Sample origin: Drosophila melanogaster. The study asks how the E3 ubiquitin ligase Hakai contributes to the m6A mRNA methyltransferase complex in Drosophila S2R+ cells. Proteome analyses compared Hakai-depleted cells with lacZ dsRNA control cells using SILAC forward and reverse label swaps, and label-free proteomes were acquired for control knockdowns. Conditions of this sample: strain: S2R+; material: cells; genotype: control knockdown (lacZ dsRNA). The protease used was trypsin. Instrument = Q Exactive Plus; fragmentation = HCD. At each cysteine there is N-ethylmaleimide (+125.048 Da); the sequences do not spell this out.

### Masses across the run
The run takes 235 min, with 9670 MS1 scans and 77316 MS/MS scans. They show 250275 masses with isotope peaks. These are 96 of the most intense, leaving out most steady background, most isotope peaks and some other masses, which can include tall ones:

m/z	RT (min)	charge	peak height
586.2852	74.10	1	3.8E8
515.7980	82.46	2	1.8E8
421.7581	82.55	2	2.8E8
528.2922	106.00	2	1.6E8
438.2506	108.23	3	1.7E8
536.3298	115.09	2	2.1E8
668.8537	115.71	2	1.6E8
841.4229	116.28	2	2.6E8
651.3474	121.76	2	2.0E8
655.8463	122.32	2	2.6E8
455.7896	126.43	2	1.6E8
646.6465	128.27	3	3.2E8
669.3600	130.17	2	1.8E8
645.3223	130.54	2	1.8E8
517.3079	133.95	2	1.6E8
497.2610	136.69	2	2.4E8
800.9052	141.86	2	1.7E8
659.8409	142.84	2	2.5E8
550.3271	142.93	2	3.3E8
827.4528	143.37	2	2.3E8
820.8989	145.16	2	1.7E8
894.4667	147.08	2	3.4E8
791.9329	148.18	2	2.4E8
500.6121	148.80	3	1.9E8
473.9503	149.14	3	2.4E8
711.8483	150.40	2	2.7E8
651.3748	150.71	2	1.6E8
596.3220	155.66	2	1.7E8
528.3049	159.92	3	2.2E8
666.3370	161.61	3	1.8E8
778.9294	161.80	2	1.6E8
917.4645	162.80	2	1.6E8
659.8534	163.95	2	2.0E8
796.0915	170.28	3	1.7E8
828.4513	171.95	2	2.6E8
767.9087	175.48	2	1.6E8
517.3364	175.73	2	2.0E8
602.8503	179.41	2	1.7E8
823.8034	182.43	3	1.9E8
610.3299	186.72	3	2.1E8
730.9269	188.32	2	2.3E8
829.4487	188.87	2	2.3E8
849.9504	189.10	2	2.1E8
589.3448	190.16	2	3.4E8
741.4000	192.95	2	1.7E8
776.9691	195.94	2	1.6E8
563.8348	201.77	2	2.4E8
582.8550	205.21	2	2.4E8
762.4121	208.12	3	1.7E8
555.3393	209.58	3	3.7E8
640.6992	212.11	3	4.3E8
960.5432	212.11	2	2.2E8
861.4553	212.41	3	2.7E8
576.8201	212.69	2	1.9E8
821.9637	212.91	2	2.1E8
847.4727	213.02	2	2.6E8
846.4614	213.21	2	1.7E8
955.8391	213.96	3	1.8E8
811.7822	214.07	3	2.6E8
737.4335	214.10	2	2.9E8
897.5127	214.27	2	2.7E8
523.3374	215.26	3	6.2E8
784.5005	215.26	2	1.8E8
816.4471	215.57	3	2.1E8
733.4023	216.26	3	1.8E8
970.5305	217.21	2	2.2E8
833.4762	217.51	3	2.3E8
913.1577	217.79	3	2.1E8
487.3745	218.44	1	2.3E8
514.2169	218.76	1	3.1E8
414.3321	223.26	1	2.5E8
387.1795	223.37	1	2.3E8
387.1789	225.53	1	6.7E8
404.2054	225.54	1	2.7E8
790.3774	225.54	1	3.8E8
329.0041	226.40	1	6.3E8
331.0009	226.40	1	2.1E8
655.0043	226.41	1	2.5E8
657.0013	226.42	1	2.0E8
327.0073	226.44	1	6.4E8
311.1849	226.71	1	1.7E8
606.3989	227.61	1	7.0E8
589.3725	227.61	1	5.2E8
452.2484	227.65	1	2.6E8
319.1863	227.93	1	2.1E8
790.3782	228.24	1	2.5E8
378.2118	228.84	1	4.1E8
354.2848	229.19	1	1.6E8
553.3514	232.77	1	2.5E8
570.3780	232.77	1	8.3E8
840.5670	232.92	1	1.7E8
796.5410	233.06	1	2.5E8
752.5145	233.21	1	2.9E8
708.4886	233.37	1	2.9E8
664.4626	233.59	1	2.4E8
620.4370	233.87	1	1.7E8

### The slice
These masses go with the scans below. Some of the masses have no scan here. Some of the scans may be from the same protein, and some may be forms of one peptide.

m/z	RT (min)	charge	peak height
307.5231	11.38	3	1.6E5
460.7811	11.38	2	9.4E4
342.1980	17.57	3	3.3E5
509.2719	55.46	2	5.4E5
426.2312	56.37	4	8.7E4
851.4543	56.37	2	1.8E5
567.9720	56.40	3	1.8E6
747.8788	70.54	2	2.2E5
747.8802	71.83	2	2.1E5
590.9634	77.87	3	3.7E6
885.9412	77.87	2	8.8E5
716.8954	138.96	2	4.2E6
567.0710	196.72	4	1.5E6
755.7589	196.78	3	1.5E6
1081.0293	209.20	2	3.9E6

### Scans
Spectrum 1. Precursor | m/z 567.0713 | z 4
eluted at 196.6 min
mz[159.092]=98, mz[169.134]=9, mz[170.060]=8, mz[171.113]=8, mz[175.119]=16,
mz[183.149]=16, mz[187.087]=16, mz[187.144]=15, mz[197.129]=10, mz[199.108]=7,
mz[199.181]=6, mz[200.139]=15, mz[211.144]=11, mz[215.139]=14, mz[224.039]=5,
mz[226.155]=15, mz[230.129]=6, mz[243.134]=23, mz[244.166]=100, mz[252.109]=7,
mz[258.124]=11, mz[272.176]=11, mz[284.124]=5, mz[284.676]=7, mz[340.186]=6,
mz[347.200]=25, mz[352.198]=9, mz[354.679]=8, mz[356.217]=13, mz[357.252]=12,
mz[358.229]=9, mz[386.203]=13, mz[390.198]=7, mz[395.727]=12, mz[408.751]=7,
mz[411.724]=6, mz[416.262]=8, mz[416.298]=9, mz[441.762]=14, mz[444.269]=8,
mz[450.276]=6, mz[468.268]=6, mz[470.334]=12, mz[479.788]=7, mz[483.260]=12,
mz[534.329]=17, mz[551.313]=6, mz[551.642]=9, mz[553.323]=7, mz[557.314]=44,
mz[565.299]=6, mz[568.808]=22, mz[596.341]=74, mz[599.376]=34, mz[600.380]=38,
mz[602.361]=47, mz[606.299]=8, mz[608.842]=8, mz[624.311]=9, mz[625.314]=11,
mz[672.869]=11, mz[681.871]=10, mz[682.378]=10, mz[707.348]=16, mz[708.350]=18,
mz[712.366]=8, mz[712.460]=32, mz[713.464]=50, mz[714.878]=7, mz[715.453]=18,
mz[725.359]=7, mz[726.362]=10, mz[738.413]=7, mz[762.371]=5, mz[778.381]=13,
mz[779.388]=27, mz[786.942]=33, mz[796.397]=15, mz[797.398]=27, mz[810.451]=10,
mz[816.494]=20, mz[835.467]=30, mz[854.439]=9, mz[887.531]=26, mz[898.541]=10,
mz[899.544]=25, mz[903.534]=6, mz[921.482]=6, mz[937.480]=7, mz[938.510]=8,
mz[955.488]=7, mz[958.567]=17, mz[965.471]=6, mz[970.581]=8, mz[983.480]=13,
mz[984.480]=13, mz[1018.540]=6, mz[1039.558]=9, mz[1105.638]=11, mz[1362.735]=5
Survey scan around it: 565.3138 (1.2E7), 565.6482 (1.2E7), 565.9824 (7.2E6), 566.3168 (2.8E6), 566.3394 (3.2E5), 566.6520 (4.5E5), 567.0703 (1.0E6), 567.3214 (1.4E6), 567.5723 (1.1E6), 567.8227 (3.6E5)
Leading candidate: AKGEPLPPIEQFAATIGEIKR
Confidence: almost certain
Protein: Protein diaphanous (dia, P48608)
Ions assigned: {"b6": 596.341, "y5": 602.361, "y15^3+": 557.314, "y14^2+": 786.942, "y15^2+": 835.467, "y8": 887.531, "b7^2+": 347.200, "y7": 816.494, "y6": 715.453, "y9": 958.567, "y1": 175.119, "b2": 200.139, "b4": 386.203, "b5": 483.260, "b8^2+": 395.727, "y10": 1105.638, "y12-H2O^2+": 672.869, "y12^2+ 13C": 682.378, "y12^2+": 681.871, "y6^2+": 358.229, "y3": 416.298, "y11-NH3^2+": 608.842, "int PPIEQF": 712.366, "y8^2+": 444.269, "y10^2+": 553.323, "y13^2+": 738.413, "y7^2+": 408.751, "y9^2+": 479.788, "int PPIEQ": 565.299, "int EPL": 340.186, "b9": 903.534, "int GEP": 284.124, "y12": 1362.735}

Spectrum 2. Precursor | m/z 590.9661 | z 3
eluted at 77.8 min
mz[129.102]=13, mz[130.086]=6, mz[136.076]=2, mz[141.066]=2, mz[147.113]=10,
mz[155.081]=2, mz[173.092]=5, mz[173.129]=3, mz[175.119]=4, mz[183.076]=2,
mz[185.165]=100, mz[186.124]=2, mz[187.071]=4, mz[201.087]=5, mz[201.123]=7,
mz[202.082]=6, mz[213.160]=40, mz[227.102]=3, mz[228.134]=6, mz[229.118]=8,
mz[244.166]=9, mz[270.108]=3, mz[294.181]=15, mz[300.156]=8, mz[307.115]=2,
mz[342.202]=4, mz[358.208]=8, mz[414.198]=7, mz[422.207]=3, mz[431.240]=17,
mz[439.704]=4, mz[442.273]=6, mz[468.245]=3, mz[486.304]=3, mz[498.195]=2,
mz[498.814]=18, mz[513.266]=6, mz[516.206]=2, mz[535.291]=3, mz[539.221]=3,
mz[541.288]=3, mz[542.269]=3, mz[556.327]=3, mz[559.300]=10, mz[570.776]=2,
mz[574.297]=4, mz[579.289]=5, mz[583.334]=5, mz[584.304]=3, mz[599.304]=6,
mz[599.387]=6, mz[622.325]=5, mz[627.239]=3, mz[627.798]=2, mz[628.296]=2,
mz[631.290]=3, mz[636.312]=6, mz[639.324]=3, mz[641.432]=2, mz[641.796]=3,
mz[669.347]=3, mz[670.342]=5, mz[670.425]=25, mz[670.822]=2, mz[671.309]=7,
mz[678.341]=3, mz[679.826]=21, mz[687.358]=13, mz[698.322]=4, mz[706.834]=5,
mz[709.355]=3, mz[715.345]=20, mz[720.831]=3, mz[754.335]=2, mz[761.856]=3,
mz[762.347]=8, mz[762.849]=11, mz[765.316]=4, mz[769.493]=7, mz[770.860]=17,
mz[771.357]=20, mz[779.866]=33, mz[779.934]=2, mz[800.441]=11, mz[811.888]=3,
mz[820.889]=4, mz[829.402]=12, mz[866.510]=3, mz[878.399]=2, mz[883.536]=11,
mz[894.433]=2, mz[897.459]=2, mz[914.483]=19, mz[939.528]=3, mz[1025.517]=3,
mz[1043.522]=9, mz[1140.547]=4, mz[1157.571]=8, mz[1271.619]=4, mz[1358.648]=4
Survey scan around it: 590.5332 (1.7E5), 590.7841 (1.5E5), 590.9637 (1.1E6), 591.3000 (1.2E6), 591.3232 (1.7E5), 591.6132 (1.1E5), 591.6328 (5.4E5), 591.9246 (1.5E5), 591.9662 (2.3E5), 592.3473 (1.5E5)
Leading candidate: IVEASNNENLQQHFK
Confidence: almost certain
Protein: Protein diaphanous (dia, P48608)
Ions assigned: {"a2": 185.165, "b2": 213.160, "y13^2+": 779.866, "y11^2+": 679.826, "y12^2+": 715.345, "y13-NH3^2+": 771.357, "y7": 914.483, "y13-H2O^2+": 770.860, "y3": 431.240, "y2": 294.181, "y1-H2O": 129.102, "y5": 687.358, "y14^2+": 829.402, "y6": 800.441, "y1": 147.113, "y4": 559.300, "y8": 1043.522, "y9": 1157.571, "int VEA": 300.156, "int VE": 229.118, "int VE-CO": 201.123, "y11-NH3^2+": 671.309, "y10^2+": 636.312, "int NL": 228.134, "y8-H2O^2+": 513.266, "int SN": 202.082, "y1-NH3": 130.086, "y12-NH3^2+": 706.834, "int EA-CO": 173.092, "int EA": 201.087, "y9^2+": 579.289, "y14-NH3^2+": 820.889, "y9-NH3": 1140.547, "y10": 1271.619, "y11": 1358.648, "b3": 342.202, "y4-H2O": 541.288, "y8-H2O": 1025.517, "y4-NH3": 542.269, "int EA-H2O": 183.076, "y10-NH3^2+ 13C": 628.296, "y11-H2O^2+": 670.822, "y7-NH3": 897.459, "y9-NH3^2+": 570.776, "y10-NH3^2+": 627.798}

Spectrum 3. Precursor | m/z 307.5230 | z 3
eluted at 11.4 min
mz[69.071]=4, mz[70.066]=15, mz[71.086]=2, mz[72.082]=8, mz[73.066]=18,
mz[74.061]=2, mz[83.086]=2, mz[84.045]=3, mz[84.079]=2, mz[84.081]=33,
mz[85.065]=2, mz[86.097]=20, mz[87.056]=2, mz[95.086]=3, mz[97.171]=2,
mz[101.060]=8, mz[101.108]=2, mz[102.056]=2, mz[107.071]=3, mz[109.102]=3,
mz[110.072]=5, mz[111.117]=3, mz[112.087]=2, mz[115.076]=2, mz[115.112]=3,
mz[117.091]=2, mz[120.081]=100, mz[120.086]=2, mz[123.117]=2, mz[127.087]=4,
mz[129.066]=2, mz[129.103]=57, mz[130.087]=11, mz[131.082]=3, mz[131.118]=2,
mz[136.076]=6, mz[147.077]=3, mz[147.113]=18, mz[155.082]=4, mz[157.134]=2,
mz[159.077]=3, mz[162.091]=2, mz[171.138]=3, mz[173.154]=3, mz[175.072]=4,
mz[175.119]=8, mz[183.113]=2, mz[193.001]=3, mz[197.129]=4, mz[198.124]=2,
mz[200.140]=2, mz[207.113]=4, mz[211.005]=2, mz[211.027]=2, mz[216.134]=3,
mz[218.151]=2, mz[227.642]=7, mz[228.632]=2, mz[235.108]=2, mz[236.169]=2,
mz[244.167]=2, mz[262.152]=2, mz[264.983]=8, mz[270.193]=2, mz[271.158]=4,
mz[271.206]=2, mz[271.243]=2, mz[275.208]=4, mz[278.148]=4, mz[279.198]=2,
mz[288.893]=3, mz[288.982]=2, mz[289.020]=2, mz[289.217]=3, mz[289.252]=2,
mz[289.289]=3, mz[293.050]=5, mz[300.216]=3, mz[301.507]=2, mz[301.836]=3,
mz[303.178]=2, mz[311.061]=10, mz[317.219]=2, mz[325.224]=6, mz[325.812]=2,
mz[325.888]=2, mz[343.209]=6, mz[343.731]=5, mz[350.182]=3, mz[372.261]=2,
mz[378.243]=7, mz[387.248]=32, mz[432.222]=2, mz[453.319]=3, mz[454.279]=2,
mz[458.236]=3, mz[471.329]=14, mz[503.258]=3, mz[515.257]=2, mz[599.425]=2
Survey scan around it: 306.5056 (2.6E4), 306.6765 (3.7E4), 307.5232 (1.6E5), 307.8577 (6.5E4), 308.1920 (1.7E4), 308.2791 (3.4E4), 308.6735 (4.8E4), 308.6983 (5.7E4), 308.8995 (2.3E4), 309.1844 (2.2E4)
Leading candidate: FSSKPVKK
Confidence: almost certain
Protein: Protein diaphanous (dia, P48608)
Ions assigned: {"F immonium": 120.081, "y1-H2O": 129.103, "K-NH3 immonium": 84.081, "y7^2+": 387.248, "y1": 147.113, "P immonium": 70.066, "y4": 471.329, "y1-NH3": 130.087, "V immonium": 72.082, "y7-H2O^2+": 378.243, "int KPV": 325.224, "y6^2+": 343.731, "a2": 207.113, "y2": 275.208, "y5^2+": 300.216, "y4-H2O": 453.319, "y5": 599.425, "K immonium": 101.108, "b2": 235.108, "y1^2+": 74.061, "y4^2+": 236.169, "b4-H2O": 432.222}

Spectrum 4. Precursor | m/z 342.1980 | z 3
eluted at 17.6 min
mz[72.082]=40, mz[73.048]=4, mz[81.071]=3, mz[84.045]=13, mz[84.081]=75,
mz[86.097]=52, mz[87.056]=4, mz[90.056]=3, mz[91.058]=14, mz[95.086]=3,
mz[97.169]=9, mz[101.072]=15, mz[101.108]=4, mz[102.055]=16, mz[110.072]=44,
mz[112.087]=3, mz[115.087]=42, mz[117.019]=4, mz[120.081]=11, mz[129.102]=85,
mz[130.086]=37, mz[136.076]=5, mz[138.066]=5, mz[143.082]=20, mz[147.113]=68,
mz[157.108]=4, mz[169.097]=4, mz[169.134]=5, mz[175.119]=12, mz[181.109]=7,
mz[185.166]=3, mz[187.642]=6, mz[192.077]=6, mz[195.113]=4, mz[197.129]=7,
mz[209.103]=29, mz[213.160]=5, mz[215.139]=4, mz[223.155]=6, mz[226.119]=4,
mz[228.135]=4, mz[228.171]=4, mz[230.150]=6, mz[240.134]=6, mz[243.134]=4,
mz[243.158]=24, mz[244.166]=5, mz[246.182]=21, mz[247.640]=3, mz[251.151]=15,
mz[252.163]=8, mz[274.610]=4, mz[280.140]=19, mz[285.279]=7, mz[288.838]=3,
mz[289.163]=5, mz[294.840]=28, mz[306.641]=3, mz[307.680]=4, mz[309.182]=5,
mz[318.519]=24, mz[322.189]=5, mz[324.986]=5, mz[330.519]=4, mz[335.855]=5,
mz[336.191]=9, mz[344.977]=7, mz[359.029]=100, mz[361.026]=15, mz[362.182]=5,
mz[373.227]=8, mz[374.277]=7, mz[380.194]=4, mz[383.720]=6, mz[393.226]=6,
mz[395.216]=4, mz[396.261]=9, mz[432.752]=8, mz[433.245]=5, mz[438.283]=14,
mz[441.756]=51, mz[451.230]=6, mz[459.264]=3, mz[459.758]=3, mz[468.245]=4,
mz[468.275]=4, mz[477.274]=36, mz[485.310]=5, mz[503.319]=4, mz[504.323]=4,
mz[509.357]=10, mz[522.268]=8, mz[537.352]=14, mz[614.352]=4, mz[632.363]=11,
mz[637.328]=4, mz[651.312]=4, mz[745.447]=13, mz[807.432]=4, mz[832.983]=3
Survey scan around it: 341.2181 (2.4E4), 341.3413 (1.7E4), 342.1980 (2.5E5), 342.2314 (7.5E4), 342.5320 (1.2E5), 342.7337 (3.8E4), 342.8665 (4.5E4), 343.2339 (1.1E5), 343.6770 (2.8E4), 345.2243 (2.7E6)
Leading candidate: AAHLEEKVK
Confidence: almost certain
Protein: Protein diaphanous (dia, P48608)
Ions assigned: {"y1-H2O": 129.102, "K-NH3 immonium": 84.081, "y1": 147.113, "L/I immonium": 86.097, "y7^2+": 441.756, "H immonium": 110.072, "a2": 115.087, "V immonium": 72.082, "y1-NH3": 130.086, "y8^2+": 477.274, "int AH": 209.103, "y7^3+": 294.840, "y4-H2O^2+": 243.158, "y8^3+": 318.519, "y2": 246.182, "b2": 143.082, "b3": 280.140, "E immonium": 102.055, "int HL": 251.151, "E-H2O immonium": 84.045, "y6": 745.447, "y5": 632.363, "precursor-H2O^3+": 336.191, "y6^2+": 373.227, "y7-H2O^2+": 432.752, "b5": 522.268, "y4^2+": 252.163, "y3": 374.277, "int AH-CO": 181.109, "y3^2+": 187.642, "b4": 393.226, "int HL-CO": 223.155, "int AHLE": 451.230, "int AHL": 322.189, "y7-NH3^2+": 433.245, "int HLE-H2O": 362.182, "y4-H2O": 485.310, "K immonium": 101.108, "y2-H2O": 228.171, "y5-H2O^2+": 307.680, "int LE": 243.134, "y8-H2O^2+": 468.275, "y4": 503.319, "b6": 651.312, "y5-H2O": 614.352, "int LE-CO": 215.139, "int HLE": 380.194}

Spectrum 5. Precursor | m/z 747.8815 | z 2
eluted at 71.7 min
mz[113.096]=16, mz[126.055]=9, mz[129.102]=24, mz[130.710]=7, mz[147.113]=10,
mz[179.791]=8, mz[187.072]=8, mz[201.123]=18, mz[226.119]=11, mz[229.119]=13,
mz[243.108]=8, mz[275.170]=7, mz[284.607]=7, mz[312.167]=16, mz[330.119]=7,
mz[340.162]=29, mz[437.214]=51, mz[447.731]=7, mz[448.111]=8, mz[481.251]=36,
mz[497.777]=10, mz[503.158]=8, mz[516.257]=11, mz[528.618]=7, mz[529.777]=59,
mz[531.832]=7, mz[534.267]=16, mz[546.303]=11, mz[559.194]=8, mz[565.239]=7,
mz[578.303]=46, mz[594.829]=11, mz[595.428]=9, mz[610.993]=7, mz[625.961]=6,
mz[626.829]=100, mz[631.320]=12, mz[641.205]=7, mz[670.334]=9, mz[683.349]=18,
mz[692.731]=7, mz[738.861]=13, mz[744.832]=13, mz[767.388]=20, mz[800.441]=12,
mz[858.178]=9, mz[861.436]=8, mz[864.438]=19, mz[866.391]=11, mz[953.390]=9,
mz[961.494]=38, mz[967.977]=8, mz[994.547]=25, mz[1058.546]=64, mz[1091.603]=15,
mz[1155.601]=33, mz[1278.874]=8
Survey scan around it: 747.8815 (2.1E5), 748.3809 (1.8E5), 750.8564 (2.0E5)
Leading candidate: AGGGPPPPPPPPM(ox)PGR
Confidence: highly likely
Protein: Protein diaphanous (dia, P48608)
Ions assigned: {"y12^2+": 626.829, "y10": 1058.546, "y10^2+": 529.777, "b6": 437.214, "y11^2+": 578.303, "y9": 961.494, "y9^2+": 481.251, "y11": 1155.601, "b5": 340.162, "y10-CH4SO": 994.547, "y7": 767.388, "y8": 864.438, "y3-NH3": 312.167, "b7": 534.267, "y11-CH4SO": 1091.603, "b8": 631.320, "y8-CH4SO": 800.441, "b7-H2O": 516.257, "y12-CH4SO^2+": 594.829, "y11-CH4SO^2+": 546.303, "y10-CH4SO^2+": 497.777, "y6": 670.334, "b4": 243.108}

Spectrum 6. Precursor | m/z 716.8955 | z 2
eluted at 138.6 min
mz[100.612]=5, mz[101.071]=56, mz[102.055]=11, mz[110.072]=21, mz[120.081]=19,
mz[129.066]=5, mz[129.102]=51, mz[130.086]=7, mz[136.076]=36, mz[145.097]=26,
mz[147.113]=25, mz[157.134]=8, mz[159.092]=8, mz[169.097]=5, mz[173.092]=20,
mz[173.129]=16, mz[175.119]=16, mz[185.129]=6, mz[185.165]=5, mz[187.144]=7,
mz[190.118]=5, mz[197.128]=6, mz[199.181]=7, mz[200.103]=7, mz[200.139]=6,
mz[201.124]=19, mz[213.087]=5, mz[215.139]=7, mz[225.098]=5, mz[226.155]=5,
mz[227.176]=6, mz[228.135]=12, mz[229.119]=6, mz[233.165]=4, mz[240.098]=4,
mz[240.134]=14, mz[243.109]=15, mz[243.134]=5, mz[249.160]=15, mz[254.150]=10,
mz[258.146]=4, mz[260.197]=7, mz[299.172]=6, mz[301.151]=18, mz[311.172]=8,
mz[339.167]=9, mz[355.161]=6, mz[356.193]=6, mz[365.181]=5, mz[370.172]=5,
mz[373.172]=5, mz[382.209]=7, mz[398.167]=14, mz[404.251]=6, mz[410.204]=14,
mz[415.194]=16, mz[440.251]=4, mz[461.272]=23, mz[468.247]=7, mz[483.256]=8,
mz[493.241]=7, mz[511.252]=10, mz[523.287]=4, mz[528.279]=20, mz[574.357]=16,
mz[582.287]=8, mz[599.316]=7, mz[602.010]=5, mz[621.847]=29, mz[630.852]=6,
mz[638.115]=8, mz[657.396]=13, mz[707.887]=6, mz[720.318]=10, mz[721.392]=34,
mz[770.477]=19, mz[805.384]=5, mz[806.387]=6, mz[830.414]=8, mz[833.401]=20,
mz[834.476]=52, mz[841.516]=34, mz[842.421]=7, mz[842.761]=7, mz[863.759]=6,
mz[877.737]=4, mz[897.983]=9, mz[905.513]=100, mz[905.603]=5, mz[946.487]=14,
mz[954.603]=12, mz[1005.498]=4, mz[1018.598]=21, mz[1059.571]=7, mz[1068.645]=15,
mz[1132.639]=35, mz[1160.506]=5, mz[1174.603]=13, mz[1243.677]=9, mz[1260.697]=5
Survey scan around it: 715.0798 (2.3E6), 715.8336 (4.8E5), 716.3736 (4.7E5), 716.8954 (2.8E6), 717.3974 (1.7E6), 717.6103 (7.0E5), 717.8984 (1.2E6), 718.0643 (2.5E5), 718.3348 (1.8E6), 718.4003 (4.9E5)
Leading candidate: TAQNLAIM(ox)LGGSLK
Confidence: almost certain
Protein: Protein diaphanous (dia, P48608)
Ions assigned: {"y9": 905.513, "Q immonium": 101.071, "y8": 834.476, "y1-H2O": 129.102, "y11": 1132.639, "y9-CH4SO": 841.516, "y7": 721.392, "y12-H2O^2+": 621.847, "a2": 145.097, "y1": 147.113, "y5": 461.272, "y10": 1018.598, "b5": 528.279, "b2": 173.092, "int SL": 201.124, "y8-CH4SO": 770.477, "b3": 301.151, "b4": 415.194, "int SL-CO": 173.129, "y6": 574.357, "y11-CH4SO": 1068.645, "int QN": 243.109, "b4-NH3": 398.167, "int GSL-H2O": 240.134, "y7-CH4SO": 657.396, "y10-CH4SO": 954.603, "int NL": 228.135, "b5-NH3": 511.252, "y12-NH3": 1243.677, "b6-NH3": 582.287, "int LA-CO": 157.134, "y2": 260.197, "b6": 599.316, "int AQ": 200.103, "y1-NH3": 130.086, "int QNL": 356.193, "int LA": 185.129, "y12^2+": 630.852, "int NL-CO": 200.139, "precursor-H2O^2+": 707.887, "y4": 404.251, "int NLA": 299.172, "y12": 1260.697, "int GSL": 258.146}

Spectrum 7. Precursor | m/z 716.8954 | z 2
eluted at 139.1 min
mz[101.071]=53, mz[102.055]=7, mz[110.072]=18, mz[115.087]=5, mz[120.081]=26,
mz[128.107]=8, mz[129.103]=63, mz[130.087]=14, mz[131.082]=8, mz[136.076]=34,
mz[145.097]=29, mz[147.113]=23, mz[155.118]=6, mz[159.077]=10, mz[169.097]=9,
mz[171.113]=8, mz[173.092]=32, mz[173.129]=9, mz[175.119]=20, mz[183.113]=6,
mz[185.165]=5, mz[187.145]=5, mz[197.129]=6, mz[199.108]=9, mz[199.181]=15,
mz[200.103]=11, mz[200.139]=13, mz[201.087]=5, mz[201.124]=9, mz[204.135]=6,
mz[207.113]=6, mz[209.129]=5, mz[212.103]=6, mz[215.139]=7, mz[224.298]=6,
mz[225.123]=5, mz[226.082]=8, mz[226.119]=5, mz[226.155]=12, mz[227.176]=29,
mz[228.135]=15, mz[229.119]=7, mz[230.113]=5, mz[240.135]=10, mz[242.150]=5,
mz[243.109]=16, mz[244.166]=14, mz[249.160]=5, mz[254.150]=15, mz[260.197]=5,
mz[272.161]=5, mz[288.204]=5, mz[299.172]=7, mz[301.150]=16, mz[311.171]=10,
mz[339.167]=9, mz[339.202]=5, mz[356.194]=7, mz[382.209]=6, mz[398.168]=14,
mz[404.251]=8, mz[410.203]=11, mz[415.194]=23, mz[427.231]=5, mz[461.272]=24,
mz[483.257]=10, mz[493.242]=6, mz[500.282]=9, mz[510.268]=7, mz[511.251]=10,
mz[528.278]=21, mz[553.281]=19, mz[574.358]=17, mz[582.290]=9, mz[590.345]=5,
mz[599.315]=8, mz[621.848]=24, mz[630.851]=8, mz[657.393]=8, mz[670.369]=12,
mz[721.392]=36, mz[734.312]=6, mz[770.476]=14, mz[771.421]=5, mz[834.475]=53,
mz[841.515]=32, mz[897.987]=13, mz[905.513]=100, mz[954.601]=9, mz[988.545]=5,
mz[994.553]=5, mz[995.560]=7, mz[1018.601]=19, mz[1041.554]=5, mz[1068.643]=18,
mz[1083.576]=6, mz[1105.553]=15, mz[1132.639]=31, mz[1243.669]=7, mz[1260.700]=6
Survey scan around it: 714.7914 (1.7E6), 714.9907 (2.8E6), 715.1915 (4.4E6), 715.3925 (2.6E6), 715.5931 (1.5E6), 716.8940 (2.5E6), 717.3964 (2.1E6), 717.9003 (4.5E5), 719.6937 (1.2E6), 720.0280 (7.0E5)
The same precursor as scan 6 and at about the same time. Recurring here: that scan's y6, y7, y8, y9, y10, y11, y12 and y12^2+.
Leading candidate: TAQNLAIM(ox)LGGSLK
Confidence: almost certain
Protein: Protein diaphanous (dia, P48608)
Ions assigned: {"y9": 905.513, "y1-H2O": 129.103, "Q immonium": 101.071, "y8": 834.475, "y7": 721.392, "y9-CH4SO": 841.515, "b2": 173.092, "y11": 1132.639, "a2": 145.097, "y12-H2O^2+": 621.848, "y5": 461.272, "y1": 147.113, "b4": 415.194, "b5": 528.278, "y10": 1018.601, "y11-CH4SO": 1068.643, "y6": 574.358, "b3": 301.150, "int LGG": 228.135, "y8-CH4SO": 770.476, "y1-NH3": 130.087, "b4-NH3": 398.168, "b5-NH3": 511.251, "a5": 500.282, "b6-NH3": 582.290, "y10-CH4SO": 954.601, "y12^2+": 630.851, "b6": 599.315, "y4": 404.251, "y7-CH4SO": 657.393, "y12-NH3": 1243.669, "b5-H2O": 510.268, "int NLA": 299.172, "int QNL": 356.194, "y12": 1260.700, "int AQNL": 427.231, "y2": 260.197}

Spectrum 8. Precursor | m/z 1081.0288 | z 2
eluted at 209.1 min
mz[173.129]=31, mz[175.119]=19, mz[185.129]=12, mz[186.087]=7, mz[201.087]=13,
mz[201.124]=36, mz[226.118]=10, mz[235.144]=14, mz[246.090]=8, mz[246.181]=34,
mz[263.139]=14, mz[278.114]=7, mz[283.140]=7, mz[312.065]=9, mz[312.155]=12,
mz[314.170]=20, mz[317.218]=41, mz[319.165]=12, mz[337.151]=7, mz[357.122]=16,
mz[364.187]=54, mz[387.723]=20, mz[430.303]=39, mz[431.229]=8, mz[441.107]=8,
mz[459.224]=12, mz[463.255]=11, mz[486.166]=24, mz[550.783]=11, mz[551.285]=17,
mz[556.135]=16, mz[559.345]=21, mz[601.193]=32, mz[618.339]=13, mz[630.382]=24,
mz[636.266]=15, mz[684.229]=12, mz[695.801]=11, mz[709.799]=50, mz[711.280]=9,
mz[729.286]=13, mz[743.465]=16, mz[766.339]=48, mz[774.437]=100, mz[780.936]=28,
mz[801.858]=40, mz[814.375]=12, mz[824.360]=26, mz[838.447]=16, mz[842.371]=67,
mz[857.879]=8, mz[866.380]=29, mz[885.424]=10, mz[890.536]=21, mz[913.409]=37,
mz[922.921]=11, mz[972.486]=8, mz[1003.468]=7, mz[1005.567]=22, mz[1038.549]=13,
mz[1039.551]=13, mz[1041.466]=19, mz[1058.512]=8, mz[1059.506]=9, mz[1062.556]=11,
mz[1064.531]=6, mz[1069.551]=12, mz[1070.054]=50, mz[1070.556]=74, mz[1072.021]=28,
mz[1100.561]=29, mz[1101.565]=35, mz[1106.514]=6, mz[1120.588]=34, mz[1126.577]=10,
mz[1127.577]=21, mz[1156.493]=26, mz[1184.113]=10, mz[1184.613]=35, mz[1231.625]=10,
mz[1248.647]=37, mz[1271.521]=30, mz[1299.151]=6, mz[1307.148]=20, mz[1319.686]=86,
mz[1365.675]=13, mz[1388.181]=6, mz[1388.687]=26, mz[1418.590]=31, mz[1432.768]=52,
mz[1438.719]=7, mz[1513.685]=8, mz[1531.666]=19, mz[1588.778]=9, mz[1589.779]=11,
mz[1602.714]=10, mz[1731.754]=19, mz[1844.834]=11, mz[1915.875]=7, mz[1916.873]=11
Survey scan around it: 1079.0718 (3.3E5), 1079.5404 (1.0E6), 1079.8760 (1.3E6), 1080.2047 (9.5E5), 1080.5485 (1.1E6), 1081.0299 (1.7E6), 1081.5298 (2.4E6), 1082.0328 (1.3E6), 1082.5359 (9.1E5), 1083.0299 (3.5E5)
Leading candidate: CQEDKLAQDDFLAELAVK
Confidence: almost certain
Protein: Protein diaphanous (dia, P48608)
Ions assigned: {"y12": 1319.686, "b6": 842.371, "y13": 1432.768, "b11^2+": 709.799, "b12^2+": 766.339, "y3": 317.218, "b13^2+": 801.858, "y4": 430.303, "b7": 913.409, "y11": 1248.647, "y2": 246.181, "y10": 1120.588, "b4": 601.193, "b11": 1418.590, "b10": 1271.521, "b14^2+": 866.380, "y14^2+": 780.936, "precursor-H2O^2+": 1072.021, "b9": 1156.493, "b6-H2O": 824.360, "y6": 630.382, "b3": 486.166, "y9": 1005.567, "y8": 890.536, "y5": 559.345, "int LAE": 314.170, "b14": 1731.754, "b8": 1041.466, "b12": 1531.666, "y7": 743.465, "y15^2+": 838.447, "b2": 357.122, "b10^2+": 636.266, "int AE": 201.087, "b5": 729.286, "a6": 814.375, "int LA": 185.129, "b16 13C": 1916.873, "b15^2+": 922.921, "b15": 1844.834, "y11-NH3": 1231.625, "b13": 1602.714, "b5-H2O": 711.280, "b16": 1915.875}

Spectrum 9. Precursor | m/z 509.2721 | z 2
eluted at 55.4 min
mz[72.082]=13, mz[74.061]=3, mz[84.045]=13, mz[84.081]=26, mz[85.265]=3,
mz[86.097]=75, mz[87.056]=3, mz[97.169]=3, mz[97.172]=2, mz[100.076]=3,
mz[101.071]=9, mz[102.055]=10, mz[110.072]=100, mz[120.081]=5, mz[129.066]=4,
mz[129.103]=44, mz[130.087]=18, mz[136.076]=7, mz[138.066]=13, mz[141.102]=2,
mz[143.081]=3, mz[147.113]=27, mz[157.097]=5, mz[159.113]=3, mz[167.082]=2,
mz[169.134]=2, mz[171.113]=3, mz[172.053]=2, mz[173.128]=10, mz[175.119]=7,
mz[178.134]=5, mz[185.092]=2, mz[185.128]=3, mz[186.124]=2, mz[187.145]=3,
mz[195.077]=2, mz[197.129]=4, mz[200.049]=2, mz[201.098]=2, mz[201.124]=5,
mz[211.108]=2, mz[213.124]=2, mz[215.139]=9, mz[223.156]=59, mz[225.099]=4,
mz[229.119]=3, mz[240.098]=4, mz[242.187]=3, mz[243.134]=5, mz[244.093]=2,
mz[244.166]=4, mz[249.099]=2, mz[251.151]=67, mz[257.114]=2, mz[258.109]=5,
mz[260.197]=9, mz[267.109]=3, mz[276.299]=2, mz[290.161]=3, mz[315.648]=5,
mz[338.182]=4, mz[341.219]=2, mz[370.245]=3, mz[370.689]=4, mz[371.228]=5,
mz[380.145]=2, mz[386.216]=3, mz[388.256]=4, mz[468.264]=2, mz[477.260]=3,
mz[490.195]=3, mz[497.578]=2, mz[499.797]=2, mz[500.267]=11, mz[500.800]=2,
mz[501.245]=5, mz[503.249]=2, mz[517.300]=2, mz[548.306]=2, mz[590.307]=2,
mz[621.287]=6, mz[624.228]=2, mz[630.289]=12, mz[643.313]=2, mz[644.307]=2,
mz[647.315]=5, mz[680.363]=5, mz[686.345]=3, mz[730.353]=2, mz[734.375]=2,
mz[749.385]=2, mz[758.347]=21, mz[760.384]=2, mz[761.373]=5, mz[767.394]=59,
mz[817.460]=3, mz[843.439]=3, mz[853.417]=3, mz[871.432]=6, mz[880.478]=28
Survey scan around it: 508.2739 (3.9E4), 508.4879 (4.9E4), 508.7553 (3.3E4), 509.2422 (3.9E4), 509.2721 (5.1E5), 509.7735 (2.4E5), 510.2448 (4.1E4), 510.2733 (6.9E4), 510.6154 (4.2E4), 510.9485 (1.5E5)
Leading candidate: HLSYEQIK
Confidence: almost certain
Protein: Protein diaphanous (dia, P48608)
Ions assigned: {"H immonium": 110.072, "L/I immonium": 86.097, "b2": 251.151, "a2": 223.156, "y6": 767.394, "y1-H2O": 129.103, "y7": 880.478, "y1": 147.113, "K-NH3 immonium": 84.081, "b6": 758.347, "y1-NH3": 130.087, "E-H2O immonium": 84.045, "b5": 630.289, "precursor-H2O^2+": 500.267, "int LS-CO": 173.128, "E immonium": 102.055, "Q immonium": 101.071, "y2": 260.197, "Y immonium": 136.076, "b7": 871.432, "y5": 680.363, "int EQ": 258.109, "int LS": 201.124, "b5^2+": 315.648, "y3-NH3": 371.228, "b4": 501.245, "b3": 338.182, "int EQ-H2O": 240.098, "y3": 388.256, "a7": 843.439, "y3-H2O": 370.245, "b7-H2O": 853.417, "y2-H2O": 242.187, "y4": 517.300, "a6": 730.353, "int SYE": 380.145, "y6-H2O": 749.385}

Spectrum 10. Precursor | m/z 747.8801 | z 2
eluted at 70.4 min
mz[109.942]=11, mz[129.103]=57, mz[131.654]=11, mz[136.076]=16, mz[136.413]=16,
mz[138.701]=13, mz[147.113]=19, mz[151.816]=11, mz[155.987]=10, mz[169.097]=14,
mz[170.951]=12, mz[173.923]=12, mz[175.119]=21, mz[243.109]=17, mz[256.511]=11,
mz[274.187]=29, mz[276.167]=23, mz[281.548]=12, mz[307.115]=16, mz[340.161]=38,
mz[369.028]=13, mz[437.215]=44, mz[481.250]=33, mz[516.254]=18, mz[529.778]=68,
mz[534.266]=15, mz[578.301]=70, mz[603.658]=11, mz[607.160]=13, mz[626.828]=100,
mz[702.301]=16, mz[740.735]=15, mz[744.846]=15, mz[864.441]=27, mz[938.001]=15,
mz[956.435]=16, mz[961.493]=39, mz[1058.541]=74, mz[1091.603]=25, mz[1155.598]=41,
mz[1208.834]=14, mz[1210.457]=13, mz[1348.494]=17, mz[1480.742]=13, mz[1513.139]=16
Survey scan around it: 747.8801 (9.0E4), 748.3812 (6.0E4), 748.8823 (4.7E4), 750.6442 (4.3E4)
The same precursor as scan 5. Shared peaks include that scan's y8, y9, y9^2+, y10, y10^2+, y11, y11^2+ and y12^2+.
Leading candidate: AGGGPPPPPPPPM(ox)PGR
Confidence: highly likely
Protein: Protein diaphanous (dia, P48608)
Ions assigned: {"y12^2+": 626.828, "y10": 1058.541, "y11^2+": 578.301, "y10^2+": 529.778, "b6": 437.215, "y11": 1155.598, "y9": 961.493, "b5": 340.161, "y9^2+": 481.250, "y8": 864.441, "y11-CH4SO": 1091.603, "y1": 175.119, "b7-H2O": 516.254, "b4": 243.109, "b7": 534.266}

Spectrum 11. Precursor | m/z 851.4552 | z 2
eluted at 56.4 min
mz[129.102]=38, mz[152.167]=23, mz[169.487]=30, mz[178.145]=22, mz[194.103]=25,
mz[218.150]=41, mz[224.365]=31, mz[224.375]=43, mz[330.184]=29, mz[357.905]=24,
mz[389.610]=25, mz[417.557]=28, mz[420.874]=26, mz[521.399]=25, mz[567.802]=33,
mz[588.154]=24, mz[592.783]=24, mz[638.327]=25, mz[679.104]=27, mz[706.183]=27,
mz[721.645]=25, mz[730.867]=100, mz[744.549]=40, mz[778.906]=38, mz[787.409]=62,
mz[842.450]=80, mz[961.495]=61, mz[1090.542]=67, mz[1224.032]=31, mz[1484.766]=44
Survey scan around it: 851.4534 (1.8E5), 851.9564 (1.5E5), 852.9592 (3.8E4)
Leading candidate: KIEQLESAKQEAEAK
Confidence: highly likely
Protein: Protein diaphanous (dia, P48608)
Ions assigned: {"y13^2+": 730.867, "precursor-H2O^2+": 842.450, "y10": 1090.542, "y14^2+": 787.409, "y9": 961.495, "b13": 1484.766, "y2": 218.150, "y14-NH3^2+": 778.906, "y1-H2O": 129.102}

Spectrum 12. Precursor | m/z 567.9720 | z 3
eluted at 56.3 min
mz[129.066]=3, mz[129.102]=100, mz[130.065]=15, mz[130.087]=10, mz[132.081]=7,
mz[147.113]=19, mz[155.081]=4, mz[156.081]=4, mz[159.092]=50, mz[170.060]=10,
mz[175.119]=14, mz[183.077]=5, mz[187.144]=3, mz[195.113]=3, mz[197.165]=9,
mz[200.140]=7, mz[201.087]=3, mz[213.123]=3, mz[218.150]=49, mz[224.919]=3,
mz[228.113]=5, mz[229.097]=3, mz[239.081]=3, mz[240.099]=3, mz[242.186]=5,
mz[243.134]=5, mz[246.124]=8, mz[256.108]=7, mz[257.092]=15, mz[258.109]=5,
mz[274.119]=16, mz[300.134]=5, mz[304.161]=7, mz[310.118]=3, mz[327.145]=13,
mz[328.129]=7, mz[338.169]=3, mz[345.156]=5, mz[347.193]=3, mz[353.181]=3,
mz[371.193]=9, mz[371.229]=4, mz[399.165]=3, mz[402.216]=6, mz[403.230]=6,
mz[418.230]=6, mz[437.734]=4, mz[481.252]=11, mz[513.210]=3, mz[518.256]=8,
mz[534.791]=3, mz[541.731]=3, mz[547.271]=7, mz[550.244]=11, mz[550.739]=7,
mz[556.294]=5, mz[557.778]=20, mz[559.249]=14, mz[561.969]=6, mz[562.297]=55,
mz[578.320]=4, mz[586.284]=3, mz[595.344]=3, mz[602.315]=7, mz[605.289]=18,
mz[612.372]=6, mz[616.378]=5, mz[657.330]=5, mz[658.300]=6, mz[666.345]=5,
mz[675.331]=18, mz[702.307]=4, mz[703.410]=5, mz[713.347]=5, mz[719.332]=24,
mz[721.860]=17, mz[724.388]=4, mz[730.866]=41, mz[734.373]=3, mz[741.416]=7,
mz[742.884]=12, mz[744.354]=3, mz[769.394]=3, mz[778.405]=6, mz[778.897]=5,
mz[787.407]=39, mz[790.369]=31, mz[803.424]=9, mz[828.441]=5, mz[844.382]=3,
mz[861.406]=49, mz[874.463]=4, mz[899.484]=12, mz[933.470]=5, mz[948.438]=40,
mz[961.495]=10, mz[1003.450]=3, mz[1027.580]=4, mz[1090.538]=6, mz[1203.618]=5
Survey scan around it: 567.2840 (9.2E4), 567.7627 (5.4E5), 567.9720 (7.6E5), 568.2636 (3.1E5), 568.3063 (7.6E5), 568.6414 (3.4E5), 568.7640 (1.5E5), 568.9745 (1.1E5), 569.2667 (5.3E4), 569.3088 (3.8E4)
The same neutral mass as scan 11, at another charge and at about the same time. Shared peaks include that scan's y2, y9, y10, y13^2+ and y14^2+.
Leading candidate: KIEQLESAKQEAEAK
Confidence: almost certain
Protein: Protein diaphanous (dia, P48608)
Ions assigned: {"y1-H2O": 129.102, "precursor-NH3^3+": 562.297, "y2": 218.150, "y13^2+": 730.866, "y14^2+": 787.407, "y1": 147.113, "y6": 675.331, "y13-H2O^2+": 721.860, "b13^2+": 742.884, "b8": 899.484, "y9^2+": 481.252, "y1-NH3": 130.087, "y9": 961.495, "int IEQ": 371.193, "y7": 803.424, "y11^2+": 602.315, "y2-H2O": 200.140, "y5": 547.271, "b6": 741.416, "precursor-H2O^3+": 561.969, "b14^2+": 778.405, "y6-NH3": 658.300, "y4": 418.230, "y10": 1090.538, "y7^2+": 402.216, "b5": 612.372, "y12^2+": 666.345, "b2": 242.186, "b7": 828.441, "int EA-H2O": 183.077, "int EQ": 258.109, "y11": 1203.618, "y14-NH3^2+": 778.897, "int IE": 243.134, "y8^2+": 437.734, "b3": 371.229, "b10^2+": 578.320, "y8": 874.463, "b6-NH3": 724.388, "b9": 1027.580, "b5-NH3": 595.344, "int IEQ-H2O": 353.181, "y3": 347.193, "int EQ-H2O": 240.099, "b14-H2O^2+": 769.394, "int EA": 201.087, "b13-NH3^2+": 734.373, "y6^2+": 338.169}
Likely co-fragmented peptide: WSAANSDVER/2 at m/z 567.76, with y1 175.119, b2 274.119, y2 304.161, b3 345.156, y3 403.230, y4 518.256, y5 605.289, y6 719.332, y7 790.369, y8 861.406, y9 948.438

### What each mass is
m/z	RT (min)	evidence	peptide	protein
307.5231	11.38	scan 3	FSSKPVKK	dia
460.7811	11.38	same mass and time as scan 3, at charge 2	FSSKPVKK	dia
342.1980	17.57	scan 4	AAHLEEKVK	dia
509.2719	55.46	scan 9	HLSYEQIK	dia
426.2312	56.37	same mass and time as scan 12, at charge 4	KIEQLESAKQEAEAK	dia
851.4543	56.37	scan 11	KIEQLESAKQEAEAK	dia
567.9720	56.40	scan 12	KIEQLESAKQEAEAK	dia
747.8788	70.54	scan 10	AGGGPPPPPPPPM(ox)PGR	dia
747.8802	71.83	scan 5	AGGGPPPPPPPPM(ox)PGR	dia
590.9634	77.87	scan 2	IVEASNNENLQQHFK	dia
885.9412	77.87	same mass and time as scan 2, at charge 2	IVEASNNENLQQHFK	dia
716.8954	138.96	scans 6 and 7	TAQNLAIM(ox)LGGSLK	dia
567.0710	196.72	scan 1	AKGEPLPPIEQFAATIGEIKR	dia
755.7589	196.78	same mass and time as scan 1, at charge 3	AKGEPLPPIEQFAATIGEIKR	dia
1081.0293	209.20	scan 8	CQEDKLAQDDFLAELAVK	dia

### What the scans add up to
- Scans 1, 2, 3, 4, 5, 6, 7, 8, 9, 10, 11 and 12: 9 peptides of Protein diaphanous (dia, P48608). These scans cover residues 331-345, 468-491, 535-550, 633-658, 684-705 and 742-762 of its 1091 residues.